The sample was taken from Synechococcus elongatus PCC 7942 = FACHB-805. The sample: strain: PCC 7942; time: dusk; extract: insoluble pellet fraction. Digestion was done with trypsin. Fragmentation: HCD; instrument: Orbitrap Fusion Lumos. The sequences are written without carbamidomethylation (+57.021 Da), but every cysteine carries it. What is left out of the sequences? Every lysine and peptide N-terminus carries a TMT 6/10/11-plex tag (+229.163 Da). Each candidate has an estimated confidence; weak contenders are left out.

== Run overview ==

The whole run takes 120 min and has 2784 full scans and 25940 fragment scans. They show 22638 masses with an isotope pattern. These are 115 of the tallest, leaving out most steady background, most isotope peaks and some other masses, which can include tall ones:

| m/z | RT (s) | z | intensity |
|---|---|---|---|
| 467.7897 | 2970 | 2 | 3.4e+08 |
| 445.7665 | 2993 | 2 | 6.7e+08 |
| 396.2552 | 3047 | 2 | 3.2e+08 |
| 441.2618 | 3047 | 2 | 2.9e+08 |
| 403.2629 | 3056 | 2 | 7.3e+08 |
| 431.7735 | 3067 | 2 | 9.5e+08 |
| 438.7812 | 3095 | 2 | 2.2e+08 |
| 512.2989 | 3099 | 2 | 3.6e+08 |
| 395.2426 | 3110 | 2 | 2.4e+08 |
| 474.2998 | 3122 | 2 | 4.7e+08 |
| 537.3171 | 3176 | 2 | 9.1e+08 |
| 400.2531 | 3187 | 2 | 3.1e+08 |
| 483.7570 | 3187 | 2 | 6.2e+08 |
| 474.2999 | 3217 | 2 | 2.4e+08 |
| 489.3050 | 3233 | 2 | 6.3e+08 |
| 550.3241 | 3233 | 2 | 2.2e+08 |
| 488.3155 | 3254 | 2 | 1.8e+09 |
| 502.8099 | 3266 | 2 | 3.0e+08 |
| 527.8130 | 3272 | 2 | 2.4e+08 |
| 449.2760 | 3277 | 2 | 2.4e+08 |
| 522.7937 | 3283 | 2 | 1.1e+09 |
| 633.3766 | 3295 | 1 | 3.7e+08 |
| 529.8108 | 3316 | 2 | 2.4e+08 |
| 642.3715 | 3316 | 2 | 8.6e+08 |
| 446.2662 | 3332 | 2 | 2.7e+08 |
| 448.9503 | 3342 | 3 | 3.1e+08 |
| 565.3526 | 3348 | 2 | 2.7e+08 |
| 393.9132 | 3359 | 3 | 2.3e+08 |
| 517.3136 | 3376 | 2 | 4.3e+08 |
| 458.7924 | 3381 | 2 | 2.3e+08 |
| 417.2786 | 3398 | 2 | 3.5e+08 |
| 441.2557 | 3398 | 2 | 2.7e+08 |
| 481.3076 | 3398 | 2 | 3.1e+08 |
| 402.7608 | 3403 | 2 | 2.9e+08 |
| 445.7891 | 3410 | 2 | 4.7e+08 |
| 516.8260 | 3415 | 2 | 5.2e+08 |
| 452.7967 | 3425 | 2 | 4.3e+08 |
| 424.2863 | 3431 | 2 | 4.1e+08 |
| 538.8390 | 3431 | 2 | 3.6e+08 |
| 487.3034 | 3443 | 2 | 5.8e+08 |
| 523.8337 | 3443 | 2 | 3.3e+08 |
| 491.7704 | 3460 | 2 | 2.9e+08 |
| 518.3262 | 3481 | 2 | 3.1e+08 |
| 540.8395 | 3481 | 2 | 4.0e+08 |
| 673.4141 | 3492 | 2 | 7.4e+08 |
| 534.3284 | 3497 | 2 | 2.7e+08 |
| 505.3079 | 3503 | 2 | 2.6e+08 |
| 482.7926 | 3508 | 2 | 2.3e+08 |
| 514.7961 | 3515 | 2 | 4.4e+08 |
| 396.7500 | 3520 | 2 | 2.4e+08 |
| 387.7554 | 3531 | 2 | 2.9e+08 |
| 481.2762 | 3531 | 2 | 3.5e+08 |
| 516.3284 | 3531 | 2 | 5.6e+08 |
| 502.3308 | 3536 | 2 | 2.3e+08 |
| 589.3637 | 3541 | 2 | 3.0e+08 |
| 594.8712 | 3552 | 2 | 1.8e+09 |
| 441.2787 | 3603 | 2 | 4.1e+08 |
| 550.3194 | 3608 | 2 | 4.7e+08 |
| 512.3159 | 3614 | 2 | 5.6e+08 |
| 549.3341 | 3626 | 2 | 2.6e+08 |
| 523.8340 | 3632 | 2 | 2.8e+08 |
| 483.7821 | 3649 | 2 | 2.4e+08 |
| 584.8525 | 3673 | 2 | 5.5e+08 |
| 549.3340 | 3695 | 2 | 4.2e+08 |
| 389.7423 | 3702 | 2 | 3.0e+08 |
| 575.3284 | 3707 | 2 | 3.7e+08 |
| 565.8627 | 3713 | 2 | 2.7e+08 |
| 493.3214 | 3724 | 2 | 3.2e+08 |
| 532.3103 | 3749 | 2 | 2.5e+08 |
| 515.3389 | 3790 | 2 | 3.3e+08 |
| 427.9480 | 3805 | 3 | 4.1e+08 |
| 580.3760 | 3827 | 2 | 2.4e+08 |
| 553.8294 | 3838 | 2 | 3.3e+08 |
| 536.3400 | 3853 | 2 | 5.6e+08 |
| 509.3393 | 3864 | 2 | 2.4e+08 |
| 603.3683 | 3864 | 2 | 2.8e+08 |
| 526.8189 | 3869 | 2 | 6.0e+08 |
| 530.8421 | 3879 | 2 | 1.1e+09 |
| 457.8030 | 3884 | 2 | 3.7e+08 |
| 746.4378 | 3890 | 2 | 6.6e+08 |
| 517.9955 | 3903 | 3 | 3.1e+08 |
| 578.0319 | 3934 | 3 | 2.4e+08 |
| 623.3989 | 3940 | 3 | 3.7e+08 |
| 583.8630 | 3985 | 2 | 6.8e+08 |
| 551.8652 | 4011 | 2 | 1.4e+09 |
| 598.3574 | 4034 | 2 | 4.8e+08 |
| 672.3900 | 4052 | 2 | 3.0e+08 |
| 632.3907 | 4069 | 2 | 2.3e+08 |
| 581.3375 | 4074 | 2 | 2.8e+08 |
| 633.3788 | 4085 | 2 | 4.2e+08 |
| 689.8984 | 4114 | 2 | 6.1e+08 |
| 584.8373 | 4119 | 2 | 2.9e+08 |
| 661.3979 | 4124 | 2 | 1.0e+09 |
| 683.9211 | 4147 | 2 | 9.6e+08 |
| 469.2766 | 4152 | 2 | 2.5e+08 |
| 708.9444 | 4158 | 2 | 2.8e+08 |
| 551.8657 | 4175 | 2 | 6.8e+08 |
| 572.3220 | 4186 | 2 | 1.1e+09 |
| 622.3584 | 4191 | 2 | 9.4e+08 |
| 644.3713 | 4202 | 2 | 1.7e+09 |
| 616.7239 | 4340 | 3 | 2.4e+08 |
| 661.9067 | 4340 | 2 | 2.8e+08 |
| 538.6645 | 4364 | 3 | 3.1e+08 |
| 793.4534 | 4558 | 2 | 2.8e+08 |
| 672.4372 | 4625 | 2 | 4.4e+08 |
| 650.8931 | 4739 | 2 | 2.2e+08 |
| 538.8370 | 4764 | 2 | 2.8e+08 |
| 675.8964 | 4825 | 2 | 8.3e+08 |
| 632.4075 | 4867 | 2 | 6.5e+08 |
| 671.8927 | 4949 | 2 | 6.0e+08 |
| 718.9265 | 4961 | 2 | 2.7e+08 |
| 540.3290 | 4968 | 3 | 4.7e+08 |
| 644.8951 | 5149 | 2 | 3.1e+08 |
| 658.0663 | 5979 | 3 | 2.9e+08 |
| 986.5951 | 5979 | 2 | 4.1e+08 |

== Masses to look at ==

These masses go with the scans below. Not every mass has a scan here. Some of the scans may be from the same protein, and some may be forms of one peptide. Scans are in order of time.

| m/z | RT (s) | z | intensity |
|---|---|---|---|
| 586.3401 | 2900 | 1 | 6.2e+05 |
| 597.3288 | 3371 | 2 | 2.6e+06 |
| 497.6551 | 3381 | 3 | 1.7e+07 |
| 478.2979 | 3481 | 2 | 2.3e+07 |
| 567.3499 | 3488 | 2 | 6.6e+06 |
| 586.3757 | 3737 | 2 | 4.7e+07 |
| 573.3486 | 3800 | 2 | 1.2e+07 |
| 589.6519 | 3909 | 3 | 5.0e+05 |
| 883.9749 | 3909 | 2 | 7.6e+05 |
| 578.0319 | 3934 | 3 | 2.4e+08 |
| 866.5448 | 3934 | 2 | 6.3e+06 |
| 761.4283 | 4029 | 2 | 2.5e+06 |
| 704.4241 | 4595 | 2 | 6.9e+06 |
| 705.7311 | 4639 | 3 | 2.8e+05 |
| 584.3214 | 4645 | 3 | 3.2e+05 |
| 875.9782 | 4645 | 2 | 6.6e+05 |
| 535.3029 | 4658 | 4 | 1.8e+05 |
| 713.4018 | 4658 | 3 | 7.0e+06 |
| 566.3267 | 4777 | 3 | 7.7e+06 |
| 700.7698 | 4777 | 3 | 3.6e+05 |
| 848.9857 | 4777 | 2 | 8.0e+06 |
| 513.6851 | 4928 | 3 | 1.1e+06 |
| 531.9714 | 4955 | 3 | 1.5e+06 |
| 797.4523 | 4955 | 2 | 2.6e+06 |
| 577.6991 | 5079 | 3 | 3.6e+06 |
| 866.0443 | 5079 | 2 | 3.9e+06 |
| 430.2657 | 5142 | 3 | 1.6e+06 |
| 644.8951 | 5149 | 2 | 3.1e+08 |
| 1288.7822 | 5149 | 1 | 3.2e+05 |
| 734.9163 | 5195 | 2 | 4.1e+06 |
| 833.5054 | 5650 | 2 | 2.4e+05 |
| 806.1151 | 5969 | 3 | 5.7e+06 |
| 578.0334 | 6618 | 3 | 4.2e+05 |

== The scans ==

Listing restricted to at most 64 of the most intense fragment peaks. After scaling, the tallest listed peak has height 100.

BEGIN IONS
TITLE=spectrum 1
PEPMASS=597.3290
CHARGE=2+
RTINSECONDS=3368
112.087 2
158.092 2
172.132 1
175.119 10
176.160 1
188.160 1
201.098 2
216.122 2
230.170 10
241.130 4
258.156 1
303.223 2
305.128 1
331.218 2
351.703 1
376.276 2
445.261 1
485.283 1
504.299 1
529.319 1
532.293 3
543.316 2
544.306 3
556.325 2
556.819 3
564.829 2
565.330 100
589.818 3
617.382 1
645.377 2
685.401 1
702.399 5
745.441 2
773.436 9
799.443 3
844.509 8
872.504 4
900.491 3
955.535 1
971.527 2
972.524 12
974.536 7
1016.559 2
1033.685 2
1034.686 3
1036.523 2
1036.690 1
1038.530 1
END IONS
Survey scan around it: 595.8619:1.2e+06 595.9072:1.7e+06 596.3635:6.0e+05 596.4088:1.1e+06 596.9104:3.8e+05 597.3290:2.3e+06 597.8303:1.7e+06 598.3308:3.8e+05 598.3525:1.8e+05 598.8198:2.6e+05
Peak labels:
112.087,immonium R-17
158.092,y1-17
175.119,y1
230.170,intact tag
258.156,y2-64
303.223,a1
305.128,y2-17
331.218,b1
445.261,b2
485.283,y5-64
504.299,a3
532.293,b3
565.330,precursor-64^2+
617.382,a4
645.377,b4
685.401,y7-64
702.399,b5
745.441,a6
773.436,b6
799.443,y8-64
844.509,a7
872.504,b7
955.535,b8-64
Candidates:
1) TNSLGAVM(+15.99)R, 0.99

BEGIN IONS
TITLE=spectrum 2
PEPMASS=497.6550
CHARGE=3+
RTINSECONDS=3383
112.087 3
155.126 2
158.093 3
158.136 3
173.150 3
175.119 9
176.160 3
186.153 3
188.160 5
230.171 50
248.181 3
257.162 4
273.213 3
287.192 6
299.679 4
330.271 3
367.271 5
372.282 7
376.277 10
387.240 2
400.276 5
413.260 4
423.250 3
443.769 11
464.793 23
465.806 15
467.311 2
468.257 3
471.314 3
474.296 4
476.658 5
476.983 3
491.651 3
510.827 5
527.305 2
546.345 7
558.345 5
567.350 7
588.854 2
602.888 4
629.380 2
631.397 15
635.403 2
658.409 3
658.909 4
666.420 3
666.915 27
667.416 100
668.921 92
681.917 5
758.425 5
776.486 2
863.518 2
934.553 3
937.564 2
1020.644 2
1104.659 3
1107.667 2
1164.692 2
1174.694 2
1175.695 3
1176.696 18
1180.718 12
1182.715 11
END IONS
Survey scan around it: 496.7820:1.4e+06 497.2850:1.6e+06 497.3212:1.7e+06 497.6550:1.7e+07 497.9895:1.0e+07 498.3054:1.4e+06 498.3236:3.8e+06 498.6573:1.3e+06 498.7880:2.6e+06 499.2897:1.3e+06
Peak labels:
230.171,intact tag
287.192,b1
367.271,y2^2+
372.282,a2
376.277,y1
400.276,b2
467.311,y4^2+
471.314,b3
491.651,precursor-18^3+
510.827,y5^2+
546.345,y6^2+
558.345,b4
602.888,y7^2+
629.380,b5
758.425,b6
1020.644,y5
Candidates:
1) GIASAEKK, 0.90

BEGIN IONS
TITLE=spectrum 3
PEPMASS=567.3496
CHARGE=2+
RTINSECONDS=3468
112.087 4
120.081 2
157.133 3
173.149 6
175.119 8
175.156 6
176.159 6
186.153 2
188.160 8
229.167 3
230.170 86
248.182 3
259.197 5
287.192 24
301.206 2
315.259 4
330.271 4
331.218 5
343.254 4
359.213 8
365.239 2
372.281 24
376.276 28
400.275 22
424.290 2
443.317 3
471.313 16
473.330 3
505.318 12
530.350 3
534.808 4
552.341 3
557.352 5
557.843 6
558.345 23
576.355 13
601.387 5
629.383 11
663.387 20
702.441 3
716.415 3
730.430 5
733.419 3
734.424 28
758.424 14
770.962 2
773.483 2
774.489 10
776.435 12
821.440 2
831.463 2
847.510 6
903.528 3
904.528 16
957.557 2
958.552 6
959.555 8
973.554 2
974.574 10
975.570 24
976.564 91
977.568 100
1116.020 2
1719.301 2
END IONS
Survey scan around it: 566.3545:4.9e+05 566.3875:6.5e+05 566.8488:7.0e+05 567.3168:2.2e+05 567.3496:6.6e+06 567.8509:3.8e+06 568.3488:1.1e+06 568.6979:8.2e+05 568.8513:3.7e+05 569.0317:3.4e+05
Compared with scan 2, this peptide measures about 357.26 Da lighter. Shared peaks include scan 2's b1, b2, b3, b4, b5, b6 and y1. Moved by the same mass: scan 2's y5 to 663.387 (y4 here).
Peak labels:
230.170,intact tag
259.197,a1
287.192,b1
372.281,a2
376.276,y1
400.275,b2
443.317,a3
471.313,b3
505.318,y2
530.350,a4
558.345,b4
576.355,y3
601.387,a5
629.383,b5
663.387,y4
716.415,y5-18
730.430,a6
734.424,y5
758.424,b6
847.510,y6
Candidates:
1) GIASAEK, 0.99

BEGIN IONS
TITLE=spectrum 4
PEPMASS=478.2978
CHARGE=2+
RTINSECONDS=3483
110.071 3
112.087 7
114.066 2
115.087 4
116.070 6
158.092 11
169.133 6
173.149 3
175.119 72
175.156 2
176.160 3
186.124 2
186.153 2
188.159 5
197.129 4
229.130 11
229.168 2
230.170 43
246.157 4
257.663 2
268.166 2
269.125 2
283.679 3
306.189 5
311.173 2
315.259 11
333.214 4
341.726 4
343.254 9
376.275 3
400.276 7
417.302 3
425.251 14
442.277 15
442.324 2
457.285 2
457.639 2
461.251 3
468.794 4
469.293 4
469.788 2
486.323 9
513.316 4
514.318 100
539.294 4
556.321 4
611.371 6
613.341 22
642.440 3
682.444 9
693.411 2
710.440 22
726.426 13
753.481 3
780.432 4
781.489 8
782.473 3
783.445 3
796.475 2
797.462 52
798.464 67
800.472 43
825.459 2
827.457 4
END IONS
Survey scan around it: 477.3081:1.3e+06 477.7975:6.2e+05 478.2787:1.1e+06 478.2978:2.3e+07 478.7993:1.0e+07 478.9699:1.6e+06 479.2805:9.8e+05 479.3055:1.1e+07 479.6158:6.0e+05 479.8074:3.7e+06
Peak labels:
112.087,immonium R-17
158.092,y1-17
169.133,internal PV-28
175.119,y1
197.129,internal PV
229.130,y2-17
230.170,intact tag
246.157,y2
268.166,internal PVA
269.125,internal GNP
311.173,internal NPV
315.259,a1
343.254,b1
400.276,b2
425.251,y4-17
442.277,y4
469.293,precursor-18^2+
469.788,precursor-17^2+
486.323,a3
514.318,b3
539.294,y5-17
556.321,y5
611.371,b4
613.341,y6
682.444,a5
693.411,b5-17
710.440,b5
Candidates:
1) LGNPVAR, 0.99

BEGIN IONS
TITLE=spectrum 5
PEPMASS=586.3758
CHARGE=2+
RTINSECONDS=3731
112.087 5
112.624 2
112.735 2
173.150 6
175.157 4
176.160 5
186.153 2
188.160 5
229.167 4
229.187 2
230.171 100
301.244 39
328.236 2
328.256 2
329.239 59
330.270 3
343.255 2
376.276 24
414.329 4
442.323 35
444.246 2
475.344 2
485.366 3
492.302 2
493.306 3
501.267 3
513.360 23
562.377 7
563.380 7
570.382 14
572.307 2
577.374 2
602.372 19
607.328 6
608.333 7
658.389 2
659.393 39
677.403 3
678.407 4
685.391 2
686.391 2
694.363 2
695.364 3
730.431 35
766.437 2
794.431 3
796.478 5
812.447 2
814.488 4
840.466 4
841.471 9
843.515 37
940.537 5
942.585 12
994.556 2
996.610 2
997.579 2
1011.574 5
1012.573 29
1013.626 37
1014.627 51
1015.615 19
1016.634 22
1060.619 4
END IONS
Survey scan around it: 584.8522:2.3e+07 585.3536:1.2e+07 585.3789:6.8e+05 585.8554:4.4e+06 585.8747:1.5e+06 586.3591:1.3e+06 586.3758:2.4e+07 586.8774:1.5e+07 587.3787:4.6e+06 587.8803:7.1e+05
Peak labels:
230.171,intact tag
301.244,a1
329.239,b1
376.276,y1
414.329,a2
442.323,b2
485.366,a3
513.360,b3
570.382,b4
577.374,precursor-18^2+
602.372,y3
659.393,y4
730.431,y5
796.478,b6
843.515,y6
Candidates:
1) VLAGPEK, 0.99

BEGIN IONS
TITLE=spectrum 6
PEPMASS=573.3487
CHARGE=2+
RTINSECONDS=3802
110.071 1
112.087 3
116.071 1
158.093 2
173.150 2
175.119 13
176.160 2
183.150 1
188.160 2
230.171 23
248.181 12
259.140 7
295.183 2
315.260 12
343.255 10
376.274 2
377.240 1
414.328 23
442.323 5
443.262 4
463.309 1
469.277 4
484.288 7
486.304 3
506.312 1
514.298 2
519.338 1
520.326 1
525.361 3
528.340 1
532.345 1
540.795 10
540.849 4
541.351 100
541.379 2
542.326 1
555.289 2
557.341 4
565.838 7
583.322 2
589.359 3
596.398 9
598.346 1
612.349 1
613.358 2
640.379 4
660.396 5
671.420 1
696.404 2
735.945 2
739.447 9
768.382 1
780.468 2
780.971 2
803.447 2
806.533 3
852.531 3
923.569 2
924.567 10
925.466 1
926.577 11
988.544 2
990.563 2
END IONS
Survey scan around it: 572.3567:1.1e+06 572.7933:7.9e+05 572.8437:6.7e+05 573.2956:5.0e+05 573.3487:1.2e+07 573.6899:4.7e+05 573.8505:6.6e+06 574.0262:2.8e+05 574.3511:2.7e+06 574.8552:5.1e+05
Peak labels:
112.087,immonium R-17
158.093,y1-17
175.119,y1
230.171,intact tag
259.140,y2-17
315.260,a1
343.255,b1
414.328,a2
442.323,b2
469.277,y4-17
486.304,y4
525.361,b3-64
541.351,precursor-64^2+
557.341,y5
589.359,b3
596.398,b4-64
640.379,y6-64
660.396,b4
739.447,y7-64
803.447,y7
806.533,b6-64
852.531,b6-18
Candidates:
1) IVM(+15.99)APLTR, 0.99

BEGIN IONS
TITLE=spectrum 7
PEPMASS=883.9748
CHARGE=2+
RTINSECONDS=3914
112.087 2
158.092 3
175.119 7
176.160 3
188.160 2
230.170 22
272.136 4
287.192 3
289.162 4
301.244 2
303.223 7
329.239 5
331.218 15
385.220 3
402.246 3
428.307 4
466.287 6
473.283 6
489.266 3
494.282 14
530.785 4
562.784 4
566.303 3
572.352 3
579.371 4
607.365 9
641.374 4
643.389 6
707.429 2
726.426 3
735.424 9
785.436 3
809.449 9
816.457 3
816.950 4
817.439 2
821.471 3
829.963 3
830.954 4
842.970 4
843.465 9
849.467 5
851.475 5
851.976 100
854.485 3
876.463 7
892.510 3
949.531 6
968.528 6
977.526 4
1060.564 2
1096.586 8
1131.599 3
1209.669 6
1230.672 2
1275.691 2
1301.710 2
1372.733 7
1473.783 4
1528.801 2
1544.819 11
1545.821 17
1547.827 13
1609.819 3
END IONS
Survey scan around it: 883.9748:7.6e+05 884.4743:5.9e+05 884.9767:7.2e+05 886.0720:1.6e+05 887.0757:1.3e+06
Peak labels:
112.087,immonium R-17
158.092,y1-17
175.119,y1
230.170,intact tag
272.136,y3-17
289.162,y3
303.223,a1
331.218,b1
385.220,y4-17
402.246,y4
466.287,a2
473.283,y5
494.282,b2
572.352,y6
579.371,a3
607.365,b3
643.389,y7
707.429,a4
726.426,y8-64
735.424,b4
821.471,a5
849.467,b5
851.976,precursor-64^2+
854.485,y9-64
949.531,a6
968.528,y10-64
977.526,b6
1060.564,b7-64
1096.586,y11-64
1131.599,b8-64
1209.669,y12-64
1230.672,b9-64
1301.710,b10-64
1372.733,y13-64
Candidates:
1) TYLQNQM(+15.99)AVALGGR, 0.99

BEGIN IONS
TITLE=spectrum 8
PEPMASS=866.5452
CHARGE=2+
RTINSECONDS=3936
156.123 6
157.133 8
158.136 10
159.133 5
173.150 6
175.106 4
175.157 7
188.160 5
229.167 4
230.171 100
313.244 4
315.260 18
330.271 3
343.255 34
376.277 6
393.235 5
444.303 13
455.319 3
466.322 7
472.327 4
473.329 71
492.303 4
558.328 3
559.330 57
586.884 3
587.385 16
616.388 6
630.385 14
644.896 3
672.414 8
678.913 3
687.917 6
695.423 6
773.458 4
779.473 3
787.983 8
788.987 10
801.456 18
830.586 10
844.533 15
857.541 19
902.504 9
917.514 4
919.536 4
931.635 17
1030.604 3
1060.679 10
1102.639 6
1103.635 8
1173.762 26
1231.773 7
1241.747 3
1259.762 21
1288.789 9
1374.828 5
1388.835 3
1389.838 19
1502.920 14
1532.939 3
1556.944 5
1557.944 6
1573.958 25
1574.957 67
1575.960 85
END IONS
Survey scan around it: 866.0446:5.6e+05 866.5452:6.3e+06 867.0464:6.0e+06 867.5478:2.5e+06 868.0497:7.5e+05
Peak labels:
230.171,intact tag
315.260,a1
343.255,b1
376.277,y1
444.303,b2
455.319,y2-18
466.322,y4^2+
473.329,y2
559.330,b3
587.385,y6^2+
630.385,b7^2+
644.896,y7^2+
672.414,b4
678.913,b8^2+
695.423,y8^2+
773.458,a5
801.456,b5
830.586,y3
857.541,precursor-18^2+
902.504,b6
931.635,y4
1060.679,y5
1173.762,y6
1231.773,a7
1241.747,b7-18
1259.762,b7
1288.789,y7
1389.838,y8
Candidates:
1) LTDLETKPK, 0.99

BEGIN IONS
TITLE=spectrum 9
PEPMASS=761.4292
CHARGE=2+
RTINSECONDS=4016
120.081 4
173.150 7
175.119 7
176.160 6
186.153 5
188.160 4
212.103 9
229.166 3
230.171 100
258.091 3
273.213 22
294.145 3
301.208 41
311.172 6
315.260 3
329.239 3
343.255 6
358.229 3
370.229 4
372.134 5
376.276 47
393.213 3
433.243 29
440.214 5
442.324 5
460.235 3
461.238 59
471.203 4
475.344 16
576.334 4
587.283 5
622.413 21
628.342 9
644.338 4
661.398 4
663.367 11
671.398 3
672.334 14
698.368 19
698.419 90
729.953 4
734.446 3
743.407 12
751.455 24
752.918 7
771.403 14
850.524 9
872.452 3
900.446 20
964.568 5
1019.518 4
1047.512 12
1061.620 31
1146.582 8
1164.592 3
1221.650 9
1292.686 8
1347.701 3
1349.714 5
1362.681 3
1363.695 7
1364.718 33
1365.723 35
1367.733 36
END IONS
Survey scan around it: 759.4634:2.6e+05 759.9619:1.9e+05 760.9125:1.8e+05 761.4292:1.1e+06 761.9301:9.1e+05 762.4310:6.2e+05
Peak labels:
120.081,immonium F
212.103,internal PN
230.171,intact tag
258.091,internal CP
273.213,a1
301.208,b1
311.172,internal PNV
372.134,internal CPN
376.276,y1
433.243,a2
440.214,internal PNVE
461.238,b2
471.203,internal CPNV
475.344,y2
587.283,internal PNVEF
622.413,y3
644.338,a4
672.334,b4
743.407,a5
751.455,y4
752.918,precursor-17^2+
771.403,b5
850.524,y5
872.452,a6
900.446,b6
964.568,y6
1019.518,a7
1047.512,b7
1061.620,y7
1146.582,b8
1221.650,y8
Candidates:
1) ACPNVEFVK, 0.99

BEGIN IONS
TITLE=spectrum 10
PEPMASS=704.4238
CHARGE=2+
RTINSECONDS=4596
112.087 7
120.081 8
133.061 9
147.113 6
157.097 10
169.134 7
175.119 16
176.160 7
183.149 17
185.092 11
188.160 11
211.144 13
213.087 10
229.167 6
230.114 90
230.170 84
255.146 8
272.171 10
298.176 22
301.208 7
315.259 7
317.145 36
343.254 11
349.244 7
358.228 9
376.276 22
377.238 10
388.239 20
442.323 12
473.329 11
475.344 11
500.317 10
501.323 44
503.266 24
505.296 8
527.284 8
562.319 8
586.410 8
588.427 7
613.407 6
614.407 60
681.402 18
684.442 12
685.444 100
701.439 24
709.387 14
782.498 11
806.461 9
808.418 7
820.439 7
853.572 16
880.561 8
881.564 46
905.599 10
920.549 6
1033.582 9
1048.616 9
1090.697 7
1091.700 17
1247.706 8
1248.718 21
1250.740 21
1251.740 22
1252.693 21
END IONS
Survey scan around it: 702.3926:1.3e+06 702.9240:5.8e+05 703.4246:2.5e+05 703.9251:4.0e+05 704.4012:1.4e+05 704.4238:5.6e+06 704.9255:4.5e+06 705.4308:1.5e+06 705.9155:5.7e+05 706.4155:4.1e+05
Peak labels:
133.061,y1
157.097,internal SP-28
183.149,internal PI-28
185.092,internal SP
211.144,internal PI
213.087,y2-17
230.114,y2
230.170,intact tag
298.176,internal PIS
317.145,y3
388.239,b2
473.329,a3
501.323,b3
527.284,y5
586.410,a4
614.407,b4
685.444,b5
782.498,b6
853.572,a7
881.564,b7
1091.700,b9
Candidates:
1) SALIAPVPISPN, 0.99

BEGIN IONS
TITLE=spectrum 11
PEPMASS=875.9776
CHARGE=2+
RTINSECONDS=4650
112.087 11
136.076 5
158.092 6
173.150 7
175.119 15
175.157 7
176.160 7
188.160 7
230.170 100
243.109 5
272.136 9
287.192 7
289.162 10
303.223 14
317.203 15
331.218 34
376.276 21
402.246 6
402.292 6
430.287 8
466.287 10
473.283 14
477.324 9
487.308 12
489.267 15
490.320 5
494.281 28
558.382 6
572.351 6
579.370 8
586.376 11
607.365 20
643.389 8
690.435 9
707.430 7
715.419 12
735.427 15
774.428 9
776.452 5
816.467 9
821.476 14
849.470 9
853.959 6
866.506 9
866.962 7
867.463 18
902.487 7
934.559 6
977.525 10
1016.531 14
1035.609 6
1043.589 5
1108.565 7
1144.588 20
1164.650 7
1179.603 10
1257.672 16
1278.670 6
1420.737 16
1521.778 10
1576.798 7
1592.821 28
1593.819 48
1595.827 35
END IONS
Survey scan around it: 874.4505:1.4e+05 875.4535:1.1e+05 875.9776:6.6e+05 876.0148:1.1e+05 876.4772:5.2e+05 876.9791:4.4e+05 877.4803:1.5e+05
Against scan 7, this peptide measures about 15.99 Da lighter. Recurring here: that scan's b5, b6, y1, y3, y4, y5, y6 and y7.
Peak labels:
112.087,immonium R-17
136.076,immonium Y
158.092,y1-17
175.119,y1
230.170,intact tag
243.109,internal QN
272.136,y3-17
289.162,y3
303.223,a1
331.218,b1
402.246,y4
466.287,a2
473.283,y5
494.281,b2
572.351,y6
579.370,a3
607.365,b3
643.389,y7
707.430,a4
735.427,b4
774.428,y8
821.476,a5
849.470,b5
867.463,precursor-17^2+
902.487,y9
977.525,b6
1016.531,y10
1108.565,b7
1144.588,y11
1179.603,b8
1257.672,y12
1278.670,b9
1420.737,y13
Candidates:
1) TYLQNQMAVALGGR, 0.99

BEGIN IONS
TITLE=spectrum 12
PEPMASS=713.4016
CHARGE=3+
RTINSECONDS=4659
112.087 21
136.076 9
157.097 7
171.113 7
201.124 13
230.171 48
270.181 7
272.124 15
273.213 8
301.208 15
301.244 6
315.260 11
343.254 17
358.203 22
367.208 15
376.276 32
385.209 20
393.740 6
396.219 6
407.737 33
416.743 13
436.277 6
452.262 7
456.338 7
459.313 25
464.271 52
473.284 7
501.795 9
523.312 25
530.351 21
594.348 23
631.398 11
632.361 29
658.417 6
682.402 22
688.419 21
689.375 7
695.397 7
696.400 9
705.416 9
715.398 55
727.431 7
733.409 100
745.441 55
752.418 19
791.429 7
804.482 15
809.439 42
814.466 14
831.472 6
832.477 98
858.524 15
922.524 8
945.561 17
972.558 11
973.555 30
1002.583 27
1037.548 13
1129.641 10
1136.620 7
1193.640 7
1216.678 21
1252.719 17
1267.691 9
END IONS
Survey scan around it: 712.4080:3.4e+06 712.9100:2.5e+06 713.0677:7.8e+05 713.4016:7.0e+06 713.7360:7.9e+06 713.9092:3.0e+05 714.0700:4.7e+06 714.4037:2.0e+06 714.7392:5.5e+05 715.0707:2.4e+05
Peak labels:
136.076,immonium Y
157.097,internal GV
171.113,internal IG
201.124,internal TV
230.171,intact tag
270.181,internal VIG
272.124,internal GVD
273.213,a1
301.208,b1
376.276,y1
385.209,internal IGVD
396.219,y6-18^2+
436.277,a2
459.313,y2-64
464.271,b2
523.312,y2
530.351,y3-64
594.348,y3
631.398,y4-64
632.361,b4
688.419,y5-64
695.397,y4
705.416,a5
715.398,b5-18
733.409,b5
745.441,y6-64
752.418,y5
791.429,y6-18
804.482,a6
809.439,y6
814.466,b6-18
832.477,b6
858.524,y7-64
922.524,y7
945.561,b7
973.555,y8-64
1002.583,b8
1037.548,y8
1129.641,y10-64
1136.620,y9
1193.640,y10
1216.678,b10
Candidates:
1) AYPATVIGVDLGGTAM(+15.99)K, 0.99

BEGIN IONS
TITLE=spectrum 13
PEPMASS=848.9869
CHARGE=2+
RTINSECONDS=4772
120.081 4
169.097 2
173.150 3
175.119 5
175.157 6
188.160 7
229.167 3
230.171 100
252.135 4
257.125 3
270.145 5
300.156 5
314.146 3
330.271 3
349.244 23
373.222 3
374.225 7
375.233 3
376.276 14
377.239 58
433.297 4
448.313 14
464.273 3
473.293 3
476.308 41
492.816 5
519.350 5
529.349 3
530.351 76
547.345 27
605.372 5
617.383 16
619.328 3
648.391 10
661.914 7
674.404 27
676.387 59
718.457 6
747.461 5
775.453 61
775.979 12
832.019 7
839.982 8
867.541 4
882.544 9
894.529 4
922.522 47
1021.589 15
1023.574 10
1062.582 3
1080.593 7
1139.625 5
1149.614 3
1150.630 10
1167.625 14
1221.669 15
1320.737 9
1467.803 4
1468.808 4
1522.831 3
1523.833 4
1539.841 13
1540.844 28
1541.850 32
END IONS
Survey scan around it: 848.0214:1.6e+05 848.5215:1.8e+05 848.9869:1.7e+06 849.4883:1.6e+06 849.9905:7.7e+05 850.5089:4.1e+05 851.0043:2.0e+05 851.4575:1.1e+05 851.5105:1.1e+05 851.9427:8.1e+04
Peak labels:
120.081,immonium F
230.171,intact tag
300.156,internal VAE
349.244,a1
376.276,y1
377.239,b1
433.297,y2
448.313,a2
476.308,b2
519.350,a3
530.351,y3
547.345,b3
617.383,y4
648.391,a4
674.404,y5
676.387,b4
747.461,a5
775.453,b5
839.982,precursor-18^2+
894.529,a6
922.522,b6
1021.589,y8
1023.574,b7
1062.582,b8-18
1080.593,b8
1139.625,a9
1149.614,b9-18
1150.630,y9
1167.625,b9
1221.669,y10
1320.737,y11
Candidates:
1) FVAEVFTGSPGK, 0.99

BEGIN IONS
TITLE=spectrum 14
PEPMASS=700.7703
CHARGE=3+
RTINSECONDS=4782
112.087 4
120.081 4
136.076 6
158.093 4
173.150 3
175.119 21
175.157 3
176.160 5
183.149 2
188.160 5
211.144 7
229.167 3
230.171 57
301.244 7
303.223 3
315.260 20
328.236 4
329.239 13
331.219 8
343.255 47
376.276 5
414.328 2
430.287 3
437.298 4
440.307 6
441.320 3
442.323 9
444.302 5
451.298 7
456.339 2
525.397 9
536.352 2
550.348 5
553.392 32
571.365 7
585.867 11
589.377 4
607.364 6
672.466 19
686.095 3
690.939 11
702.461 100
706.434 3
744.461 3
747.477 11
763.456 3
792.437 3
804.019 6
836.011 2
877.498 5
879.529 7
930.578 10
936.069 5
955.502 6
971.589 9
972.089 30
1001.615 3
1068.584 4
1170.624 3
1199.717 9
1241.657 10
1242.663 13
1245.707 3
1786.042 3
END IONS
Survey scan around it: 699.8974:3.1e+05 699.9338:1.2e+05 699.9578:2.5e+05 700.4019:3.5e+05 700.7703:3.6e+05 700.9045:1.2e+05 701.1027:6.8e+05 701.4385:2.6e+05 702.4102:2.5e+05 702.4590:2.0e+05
Peak labels:
112.087,immonium R-17
136.076,immonium Y
158.093,y1-17
175.119,y1
230.171,intact tag
315.260,a1
343.255,b1
430.287,b2
451.298,b5^2+
550.348,b7^2+
585.867,b8^2+
690.939,b10^2+
747.477,b11^2+
804.019,b12^2+
836.011,y14^2+
879.529,y15^2+
930.578,y8
1001.615,y9
1199.717,y11
Candidates:
1) LSGGKPTAPLLLYVGR, 0.99

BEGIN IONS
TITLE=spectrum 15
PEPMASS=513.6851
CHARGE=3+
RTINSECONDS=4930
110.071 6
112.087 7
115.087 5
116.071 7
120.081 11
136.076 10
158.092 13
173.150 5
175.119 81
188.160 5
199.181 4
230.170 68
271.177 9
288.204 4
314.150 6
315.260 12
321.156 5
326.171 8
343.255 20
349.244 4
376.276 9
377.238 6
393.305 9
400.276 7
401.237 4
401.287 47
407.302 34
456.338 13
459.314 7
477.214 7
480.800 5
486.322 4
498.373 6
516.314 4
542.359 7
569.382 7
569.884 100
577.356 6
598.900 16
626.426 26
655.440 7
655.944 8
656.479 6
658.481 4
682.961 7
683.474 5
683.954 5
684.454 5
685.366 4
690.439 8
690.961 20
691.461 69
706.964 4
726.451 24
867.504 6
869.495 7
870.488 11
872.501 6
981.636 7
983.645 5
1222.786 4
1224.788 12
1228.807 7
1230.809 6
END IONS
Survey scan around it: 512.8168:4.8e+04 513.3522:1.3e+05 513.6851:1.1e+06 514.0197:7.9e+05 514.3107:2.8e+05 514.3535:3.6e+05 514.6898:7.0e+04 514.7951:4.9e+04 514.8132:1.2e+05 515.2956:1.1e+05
Peak labels:
112.087,immonium R-17
158.092,y1-17
175.119,y1
230.170,intact tag
271.177,y2-17
288.204,y2
315.260,a1
326.171,internal PID
343.255,b1
401.287,y3
407.302,b3^2+
456.338,b2
516.314,y4
542.359,y7^2+
569.884,b6^2+
598.900,y8^2+
626.426,b7^2+
726.451,y6
Candidates:
1) LLKPIDLLR, 0.95

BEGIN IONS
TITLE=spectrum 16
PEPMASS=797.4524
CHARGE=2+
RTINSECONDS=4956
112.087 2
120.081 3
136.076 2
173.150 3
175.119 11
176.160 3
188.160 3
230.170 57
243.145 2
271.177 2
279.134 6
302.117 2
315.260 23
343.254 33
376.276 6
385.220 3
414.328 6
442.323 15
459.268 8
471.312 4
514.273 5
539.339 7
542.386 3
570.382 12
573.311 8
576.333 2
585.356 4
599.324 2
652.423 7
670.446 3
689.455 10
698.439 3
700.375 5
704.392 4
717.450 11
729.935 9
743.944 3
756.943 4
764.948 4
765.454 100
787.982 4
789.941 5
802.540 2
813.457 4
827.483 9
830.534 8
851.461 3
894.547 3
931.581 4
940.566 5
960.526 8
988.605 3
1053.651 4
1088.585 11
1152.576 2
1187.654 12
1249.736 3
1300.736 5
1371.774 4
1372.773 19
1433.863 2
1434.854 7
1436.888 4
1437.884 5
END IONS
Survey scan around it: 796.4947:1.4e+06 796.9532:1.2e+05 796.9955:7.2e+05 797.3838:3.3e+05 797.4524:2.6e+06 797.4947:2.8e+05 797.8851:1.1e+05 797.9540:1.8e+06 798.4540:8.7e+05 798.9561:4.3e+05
Peak labels:
112.087,immonium R-17
120.081,immonium F
175.119,y1
230.170,intact tag
271.177,y2-17
315.260,a1
343.254,b1
385.220,y3-17
414.328,a2
442.323,b2
459.268,y4
542.386,a3
570.382,b3
599.324,y6-64
689.455,a4
700.375,y7-64
717.450,b4
765.454,precursor-64^2+
802.540,a5
813.457,y8-64
830.534,b5
931.581,b6
960.526,y9-64
988.605,b7
1088.585,y10-64
1152.576,y10
1187.654,y11-64
Candidates:
1) LVQFITGM(+15.99)GNIR, 0.99

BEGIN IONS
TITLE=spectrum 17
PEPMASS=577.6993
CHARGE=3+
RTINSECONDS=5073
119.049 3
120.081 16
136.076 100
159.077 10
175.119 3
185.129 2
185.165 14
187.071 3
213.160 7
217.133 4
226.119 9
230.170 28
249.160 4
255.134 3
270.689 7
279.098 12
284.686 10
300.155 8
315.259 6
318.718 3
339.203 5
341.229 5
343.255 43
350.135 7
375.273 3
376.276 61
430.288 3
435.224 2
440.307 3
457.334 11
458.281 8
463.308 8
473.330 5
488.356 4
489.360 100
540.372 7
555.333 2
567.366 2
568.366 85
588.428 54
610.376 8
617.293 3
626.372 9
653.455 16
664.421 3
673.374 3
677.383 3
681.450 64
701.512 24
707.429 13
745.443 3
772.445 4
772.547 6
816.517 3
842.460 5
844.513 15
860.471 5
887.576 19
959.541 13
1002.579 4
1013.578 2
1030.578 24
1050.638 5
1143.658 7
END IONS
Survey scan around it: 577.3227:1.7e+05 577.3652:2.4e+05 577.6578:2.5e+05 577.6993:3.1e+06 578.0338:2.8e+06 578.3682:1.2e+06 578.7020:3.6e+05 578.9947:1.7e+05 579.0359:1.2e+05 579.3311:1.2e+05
Peak labels:
136.076,immonium Y
159.077,internal N(+0.98)A-28
185.129,internal AL
185.165,internal LV-28
187.071,internal N(+0.98)A
213.160,internal LV
226.119,internal PQ
230.170,intact tag
279.098,internal YN(+0.98)
300.155,internal N(+0.98)AL
315.259,a1
339.203,internal PQI
343.255,b1
350.135,internal YN(+0.98)A
376.276,y1
440.307,b2
489.360,y2
540.372,a3
568.366,b3
588.428,y3
617.293,internal PQIYN(+0.98)
653.455,a4
664.421,b4-17
681.450,b4
701.512,y4
772.547,y5
816.517,a5
844.513,b5
887.576,y6
959.541,b6
1002.579,a7
1030.578,b7
1050.638,y7
1143.658,b8
Candidates:
1) LPQIYN(+0.98)ALVIK, 0.99

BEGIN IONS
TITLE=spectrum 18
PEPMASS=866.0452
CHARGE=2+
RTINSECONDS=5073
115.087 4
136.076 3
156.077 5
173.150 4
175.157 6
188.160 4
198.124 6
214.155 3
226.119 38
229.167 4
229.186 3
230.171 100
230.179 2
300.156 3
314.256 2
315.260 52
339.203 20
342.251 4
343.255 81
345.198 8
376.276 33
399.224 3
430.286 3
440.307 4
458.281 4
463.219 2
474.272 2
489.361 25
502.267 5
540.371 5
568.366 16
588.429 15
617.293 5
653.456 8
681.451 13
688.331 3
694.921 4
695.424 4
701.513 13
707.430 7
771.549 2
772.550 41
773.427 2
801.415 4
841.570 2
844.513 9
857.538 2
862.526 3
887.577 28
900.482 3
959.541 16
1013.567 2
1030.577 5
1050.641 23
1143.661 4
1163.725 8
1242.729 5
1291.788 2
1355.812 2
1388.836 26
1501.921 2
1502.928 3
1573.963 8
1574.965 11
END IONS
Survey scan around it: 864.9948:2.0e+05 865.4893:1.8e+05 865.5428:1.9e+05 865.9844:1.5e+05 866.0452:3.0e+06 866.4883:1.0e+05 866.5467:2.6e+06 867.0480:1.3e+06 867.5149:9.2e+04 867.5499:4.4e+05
The same neutral mass as scan 17, in a different charge state and at about the same time. Shared peaks include scan 17's b8, y1, y2, y3, y4, y5, y6 and y7.
Peak labels:
136.076,immonium Y
198.124,internal PQ-28
226.119,internal PQ
230.171,intact tag
300.156,internal N(+0.98)AL
315.260,a1
339.203,internal PQI
343.255,b1
376.276,y1
399.224,internal N(+0.98)ALV
440.307,b2
463.219,internal IYN(+0.98)A
489.361,y2
502.267,internal PQIY
540.371,a3
568.366,b3
588.429,y3
617.293,internal PQIYN(+0.98)
653.456,a4
681.451,b4
688.331,internal PQIYN(+0.98)A
694.921,y10^2+
695.424,y10^2+ 13C
701.513,y4
772.550,y5
844.513,b5
857.538,precursor-17^2+
887.577,y6
959.541,b6
1030.577,b7
1050.641,y7
1143.661,b8
1163.725,y8
1242.729,b9
1291.788,y9
1355.812,b10
1388.836,y10
Candidates:
1) LPQIYN(+0.98)ALVIK, 0.99

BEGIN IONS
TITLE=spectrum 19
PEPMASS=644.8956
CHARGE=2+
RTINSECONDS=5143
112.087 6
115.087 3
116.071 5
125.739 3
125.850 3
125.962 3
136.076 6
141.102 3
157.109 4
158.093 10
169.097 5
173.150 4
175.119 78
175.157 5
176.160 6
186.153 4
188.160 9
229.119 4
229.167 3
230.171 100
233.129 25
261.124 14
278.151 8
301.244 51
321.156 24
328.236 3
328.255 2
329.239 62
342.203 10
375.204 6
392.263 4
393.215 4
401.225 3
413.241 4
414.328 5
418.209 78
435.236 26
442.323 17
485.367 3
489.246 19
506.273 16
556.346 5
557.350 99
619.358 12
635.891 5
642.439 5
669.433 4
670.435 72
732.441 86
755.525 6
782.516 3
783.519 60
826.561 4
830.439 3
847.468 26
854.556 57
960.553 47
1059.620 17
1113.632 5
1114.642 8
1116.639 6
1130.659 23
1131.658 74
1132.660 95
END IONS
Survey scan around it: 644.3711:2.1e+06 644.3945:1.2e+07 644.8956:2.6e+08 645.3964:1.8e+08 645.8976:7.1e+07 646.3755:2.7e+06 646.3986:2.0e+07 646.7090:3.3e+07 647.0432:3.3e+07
Peak labels:
112.087,immonium R-17
136.076,immonium Y
141.102,internal AP-28
157.109,y1-18
158.093,y1-17
169.097,internal AP
175.119,y1
229.119,internal ID
230.171,intact tag
233.129,internal PY-28
261.124,internal PY
301.244,a1
321.156,y2-17
329.239,b1
342.203,internal IDL
413.241,internal DLLA
414.328,a2
418.209,y3-17
435.236,y3
442.323,b2
489.246,y4-17
506.273,y4
557.350,b3
619.358,y5
635.891,precursor-18^2+
642.439,a4
670.435,b4
732.441,y6
755.525,a5
783.519,b5
826.561,a6
830.439,y7-17
847.468,y7
854.556,b6
960.553,y8
Candidates:
1) VIDLLAPYR, 0.99

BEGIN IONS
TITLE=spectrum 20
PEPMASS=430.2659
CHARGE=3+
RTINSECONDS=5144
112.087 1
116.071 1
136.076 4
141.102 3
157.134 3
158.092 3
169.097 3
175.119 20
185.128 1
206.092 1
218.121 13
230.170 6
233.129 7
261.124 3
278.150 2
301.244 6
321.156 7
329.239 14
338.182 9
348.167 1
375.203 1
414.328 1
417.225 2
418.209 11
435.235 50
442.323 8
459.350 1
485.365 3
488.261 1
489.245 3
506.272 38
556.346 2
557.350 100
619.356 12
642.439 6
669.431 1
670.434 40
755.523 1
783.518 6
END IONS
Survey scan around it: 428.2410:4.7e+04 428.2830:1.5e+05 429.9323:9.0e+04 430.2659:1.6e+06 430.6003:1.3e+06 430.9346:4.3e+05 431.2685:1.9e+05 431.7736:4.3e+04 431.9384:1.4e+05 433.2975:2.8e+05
The same neutral mass as scan 19, in a different charge state and at about the same time. Recurring here: scan 19's b2, b3, b4, b5, y1, y3, y4 and y5.
Peak labels:
112.087,immonium R-17
136.076,immonium Y
141.102,internal AP-28
157.134,internal LA-28
158.092,y1-17
169.097,internal AP
175.119,y1
185.128,internal LA
218.121,y3^2+
230.170,intact tag
233.129,internal PY-28
261.124,internal PY
301.244,a1
321.156,y2-17
329.239,b1
338.182,y2
414.328,a2
417.225,y3-18
418.209,y3-17
435.235,y3
442.323,b2
488.261,y4-18
489.245,y4-17
506.272,y4
557.350,b3
619.356,y5
642.439,a4
670.434,b4
755.523,a5
783.518,b5
Candidates:
1) VIDLLAPYR, 0.99

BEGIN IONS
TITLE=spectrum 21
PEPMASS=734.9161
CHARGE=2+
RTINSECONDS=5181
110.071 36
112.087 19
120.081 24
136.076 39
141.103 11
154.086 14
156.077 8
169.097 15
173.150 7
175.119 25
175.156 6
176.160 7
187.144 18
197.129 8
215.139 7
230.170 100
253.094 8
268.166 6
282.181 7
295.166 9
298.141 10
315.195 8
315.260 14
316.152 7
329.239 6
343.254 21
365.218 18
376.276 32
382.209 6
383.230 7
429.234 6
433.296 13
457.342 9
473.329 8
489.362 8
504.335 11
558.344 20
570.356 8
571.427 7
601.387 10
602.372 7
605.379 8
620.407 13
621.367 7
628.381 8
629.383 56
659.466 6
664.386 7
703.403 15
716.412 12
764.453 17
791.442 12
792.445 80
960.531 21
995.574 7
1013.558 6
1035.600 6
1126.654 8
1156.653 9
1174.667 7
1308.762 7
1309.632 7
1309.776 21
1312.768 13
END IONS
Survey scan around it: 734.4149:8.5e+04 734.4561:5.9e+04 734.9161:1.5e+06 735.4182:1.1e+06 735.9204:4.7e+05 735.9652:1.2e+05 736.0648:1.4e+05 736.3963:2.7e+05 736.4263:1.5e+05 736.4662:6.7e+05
Peak labels:
136.076,immonium Y
230.170,intact tag
282.181,internal PAL
295.166,y2
315.260,a1
343.254,b1
383.230,internal PALT
558.344,b3
601.387,a4
629.383,b4
764.453,a5
792.445,b5
960.531,b7
1156.653,b9-18
1174.667,b9
Candidates:
1) LSQAYPALTIY, 0.99

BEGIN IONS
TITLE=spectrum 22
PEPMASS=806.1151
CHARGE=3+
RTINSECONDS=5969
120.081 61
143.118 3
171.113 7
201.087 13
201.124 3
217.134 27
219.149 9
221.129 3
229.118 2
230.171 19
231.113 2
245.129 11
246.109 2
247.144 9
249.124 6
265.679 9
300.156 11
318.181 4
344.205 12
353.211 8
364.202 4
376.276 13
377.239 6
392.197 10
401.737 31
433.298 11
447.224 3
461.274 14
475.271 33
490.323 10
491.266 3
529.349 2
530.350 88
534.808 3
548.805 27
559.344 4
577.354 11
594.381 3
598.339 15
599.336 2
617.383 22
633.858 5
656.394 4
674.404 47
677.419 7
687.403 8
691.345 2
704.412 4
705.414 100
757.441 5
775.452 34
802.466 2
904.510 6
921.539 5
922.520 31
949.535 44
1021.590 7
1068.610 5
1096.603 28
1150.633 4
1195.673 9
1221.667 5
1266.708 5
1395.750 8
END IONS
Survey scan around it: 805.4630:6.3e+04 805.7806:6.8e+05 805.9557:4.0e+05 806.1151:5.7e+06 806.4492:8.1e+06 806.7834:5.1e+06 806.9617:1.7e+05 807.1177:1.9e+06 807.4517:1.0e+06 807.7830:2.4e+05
Against scan 13, the neutral mass is about 719.36 Da heavier. Shared peaks include scan 13's y1, y2, y3, y4, y5, y8, y9 and y10. Shifted by that mass: scan 13's b2 to 1195.673 (b8 here), b3 to 1266.708 (b9 here), b4 to 1395.750 (b10 here).
Peak labels:
120.081,immonium F
143.118,internal VA-28
171.113,internal VA
201.087,internal AE
201.124,internal LS
217.134,internal PF-28
219.149,internal FV-28
221.129,internal FT-28
229.118,internal EV
230.171,intact tag
231.113,internal FT-18
245.129,internal PF
246.109,internal TGS
247.144,internal FV
249.124,internal FT
265.679,y3^2+
300.156,internal VAE
318.181,internal FVA
376.276,y1
377.239,b1
392.197,internal PFF
433.298,y2
447.224,internal FVAE
490.323,b2
491.266,internal PFFV
530.350,y3
559.344,b3-18
577.354,b3
617.383,y4
656.394,y5-18
674.404,y5
677.419,a4
687.403,b4-18
691.345,internal PFFVAE
705.414,b4
757.441,y6-18
775.452,y6
802.466,b5
904.510,y7-18
921.539,a6
922.520,y7
949.535,b6
1021.590,y8
1068.610,a7
1096.603,b7
1150.633,y9
1195.673,b8
1221.667,y10
1266.708,b9
1395.750,b10
Candidates:
1) FLSQPFFVAEVFTGSPGK, 0.99

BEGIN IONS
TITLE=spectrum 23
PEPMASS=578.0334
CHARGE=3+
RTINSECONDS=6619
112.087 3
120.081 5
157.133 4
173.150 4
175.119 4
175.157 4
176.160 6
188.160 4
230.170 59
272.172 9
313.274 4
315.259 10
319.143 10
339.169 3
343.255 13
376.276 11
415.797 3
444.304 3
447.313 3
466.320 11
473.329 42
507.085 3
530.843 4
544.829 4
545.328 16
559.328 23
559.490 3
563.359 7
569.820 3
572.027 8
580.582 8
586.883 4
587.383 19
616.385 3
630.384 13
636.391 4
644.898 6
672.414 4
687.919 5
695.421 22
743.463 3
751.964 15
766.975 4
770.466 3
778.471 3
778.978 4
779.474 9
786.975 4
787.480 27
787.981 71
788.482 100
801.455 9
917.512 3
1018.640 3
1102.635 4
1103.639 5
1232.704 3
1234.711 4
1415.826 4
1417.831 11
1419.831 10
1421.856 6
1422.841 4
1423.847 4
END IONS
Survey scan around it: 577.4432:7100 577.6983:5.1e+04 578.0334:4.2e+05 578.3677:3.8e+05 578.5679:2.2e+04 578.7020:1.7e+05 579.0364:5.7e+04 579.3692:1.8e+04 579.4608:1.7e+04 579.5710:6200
Same neutral mass as scan 8, at another charge, but 45 min later. Shared peaks include that scan's b5, b7^2+, y1, y2, y4^2+, y6^2+, y7^2+ and y8^2+.
Peak labels:
230.170,intact tag
315.259,a1
343.255,b1
376.276,y1
415.797,y3^2+
444.304,b2
466.320,y4^2+
473.329,y2
530.843,y5^2+
559.328,b3
572.027,precursor-18^3+
587.383,y6^2+
630.384,b7^2+
644.898,y7^2+
672.414,b4
695.421,y8^2+
801.455,b5
Candidates:
1) LTDLETKPK, 0.99

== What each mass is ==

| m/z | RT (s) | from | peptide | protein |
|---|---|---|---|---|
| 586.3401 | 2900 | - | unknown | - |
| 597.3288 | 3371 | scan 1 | TNSLGAVM(+15.99)R | asnS |
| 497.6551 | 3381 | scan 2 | GIASAEKK | tsf |
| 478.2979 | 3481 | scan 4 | LGNPVAR | dnaJ |
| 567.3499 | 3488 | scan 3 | GIASAEK | tsf |
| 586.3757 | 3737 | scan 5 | VLAGPEK | ftsH |
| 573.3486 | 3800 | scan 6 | IVM(+15.99)APLTR | NADH:flavin oxidoreductases Old Yellow Enzyme family-like (Q31R14) |
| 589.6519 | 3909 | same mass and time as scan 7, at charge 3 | TYLQNQM(+15.99)AVALGGR | ftsH |
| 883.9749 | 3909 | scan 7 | TYLQNQM(+15.99)AVALGGR | ftsH |
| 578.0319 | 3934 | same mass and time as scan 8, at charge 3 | LTDLETKPK | atpD |
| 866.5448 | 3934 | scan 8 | LTDLETKPK | atpD |
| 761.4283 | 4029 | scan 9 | ACPNVEFVK | tsf |
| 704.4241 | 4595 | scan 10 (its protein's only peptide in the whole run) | SALIAPVPISPN | DUF1400 domain-containing protein (Q31R96) (rests on one peptide) |
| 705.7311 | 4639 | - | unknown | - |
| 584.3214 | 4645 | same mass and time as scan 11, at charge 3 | TYLQNQMAVALGGR | ftsH |
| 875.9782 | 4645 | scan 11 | TYLQNQMAVALGGR | ftsH |
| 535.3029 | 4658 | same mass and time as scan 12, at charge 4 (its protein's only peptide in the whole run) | AYPATVIGVDLGGTAM(+15.99)K | Xylose repressor (Q31LC8) (rests on one peptide) |
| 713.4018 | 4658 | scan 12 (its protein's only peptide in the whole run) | AYPATVIGVDLGGTAM(+15.99)K | Xylose repressor (Q31LC8) (rests on one peptide) |
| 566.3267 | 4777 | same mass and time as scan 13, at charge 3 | FVAEVFTGSPGK | atpD |
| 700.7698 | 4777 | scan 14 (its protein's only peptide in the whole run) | LSGGKPTAPLLLYVGR | sqdX (rests on one peptide) |
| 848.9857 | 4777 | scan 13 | FVAEVFTGSPGK | atpD |
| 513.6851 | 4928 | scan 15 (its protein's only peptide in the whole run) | LLKPIDLLR | Diguanylate cyclase with GAF sensor (Q31LE3) (rests on one peptide) |
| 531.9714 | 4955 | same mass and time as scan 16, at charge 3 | LVQFITGM(+15.99)GNIR | asnS |
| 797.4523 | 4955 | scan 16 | LVQFITGM(+15.99)GNIR | asnS |
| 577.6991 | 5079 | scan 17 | LPQIYN(+0.98)ALVIK | atpD |
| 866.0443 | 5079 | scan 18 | LPQIYN(+0.98)ALVIK | atpD |
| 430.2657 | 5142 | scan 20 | VIDLLAPYR | atpD |
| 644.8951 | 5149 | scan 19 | VIDLLAPYR | atpD |
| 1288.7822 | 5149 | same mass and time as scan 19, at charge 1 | VIDLLAPYR | atpD |
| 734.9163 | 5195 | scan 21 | LSQAYPALTIY | upp |
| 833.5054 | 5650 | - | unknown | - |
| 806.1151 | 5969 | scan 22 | FLSQPFFVAEVFTGSPGK | atpD |
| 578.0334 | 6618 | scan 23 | LTDLETKPK | atpD |

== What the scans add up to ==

- Scans 1 and 16: 2 peptides of Asparagine--tRNA ligase (asnS, Q31Q07). These scans cover residues 128-136 and 437-448 of its 462 residues.
- Scans 2, 3 and 9: 3 peptides of Elongation factor Ts (tsf, Q31K58). These scans cover residues 45-52 and 104-112 of its 221 residues.
- Scans 5, 7 and 11: 2 peptides of ATP-dependent zinc metalloprotease FtsH (ftsH, Q31RJ0). These scans cover residues 398-404 and 469-482 of its 613 residues.
- Scans 8, 13, 17, 18, 19, 20, 22 and 23: 5 peptides of ATP synthase subunit beta (atpD, Q31KS4). These scans cover residues 30-40, 129-137, 145-153 and 420-437 of its 484 residues.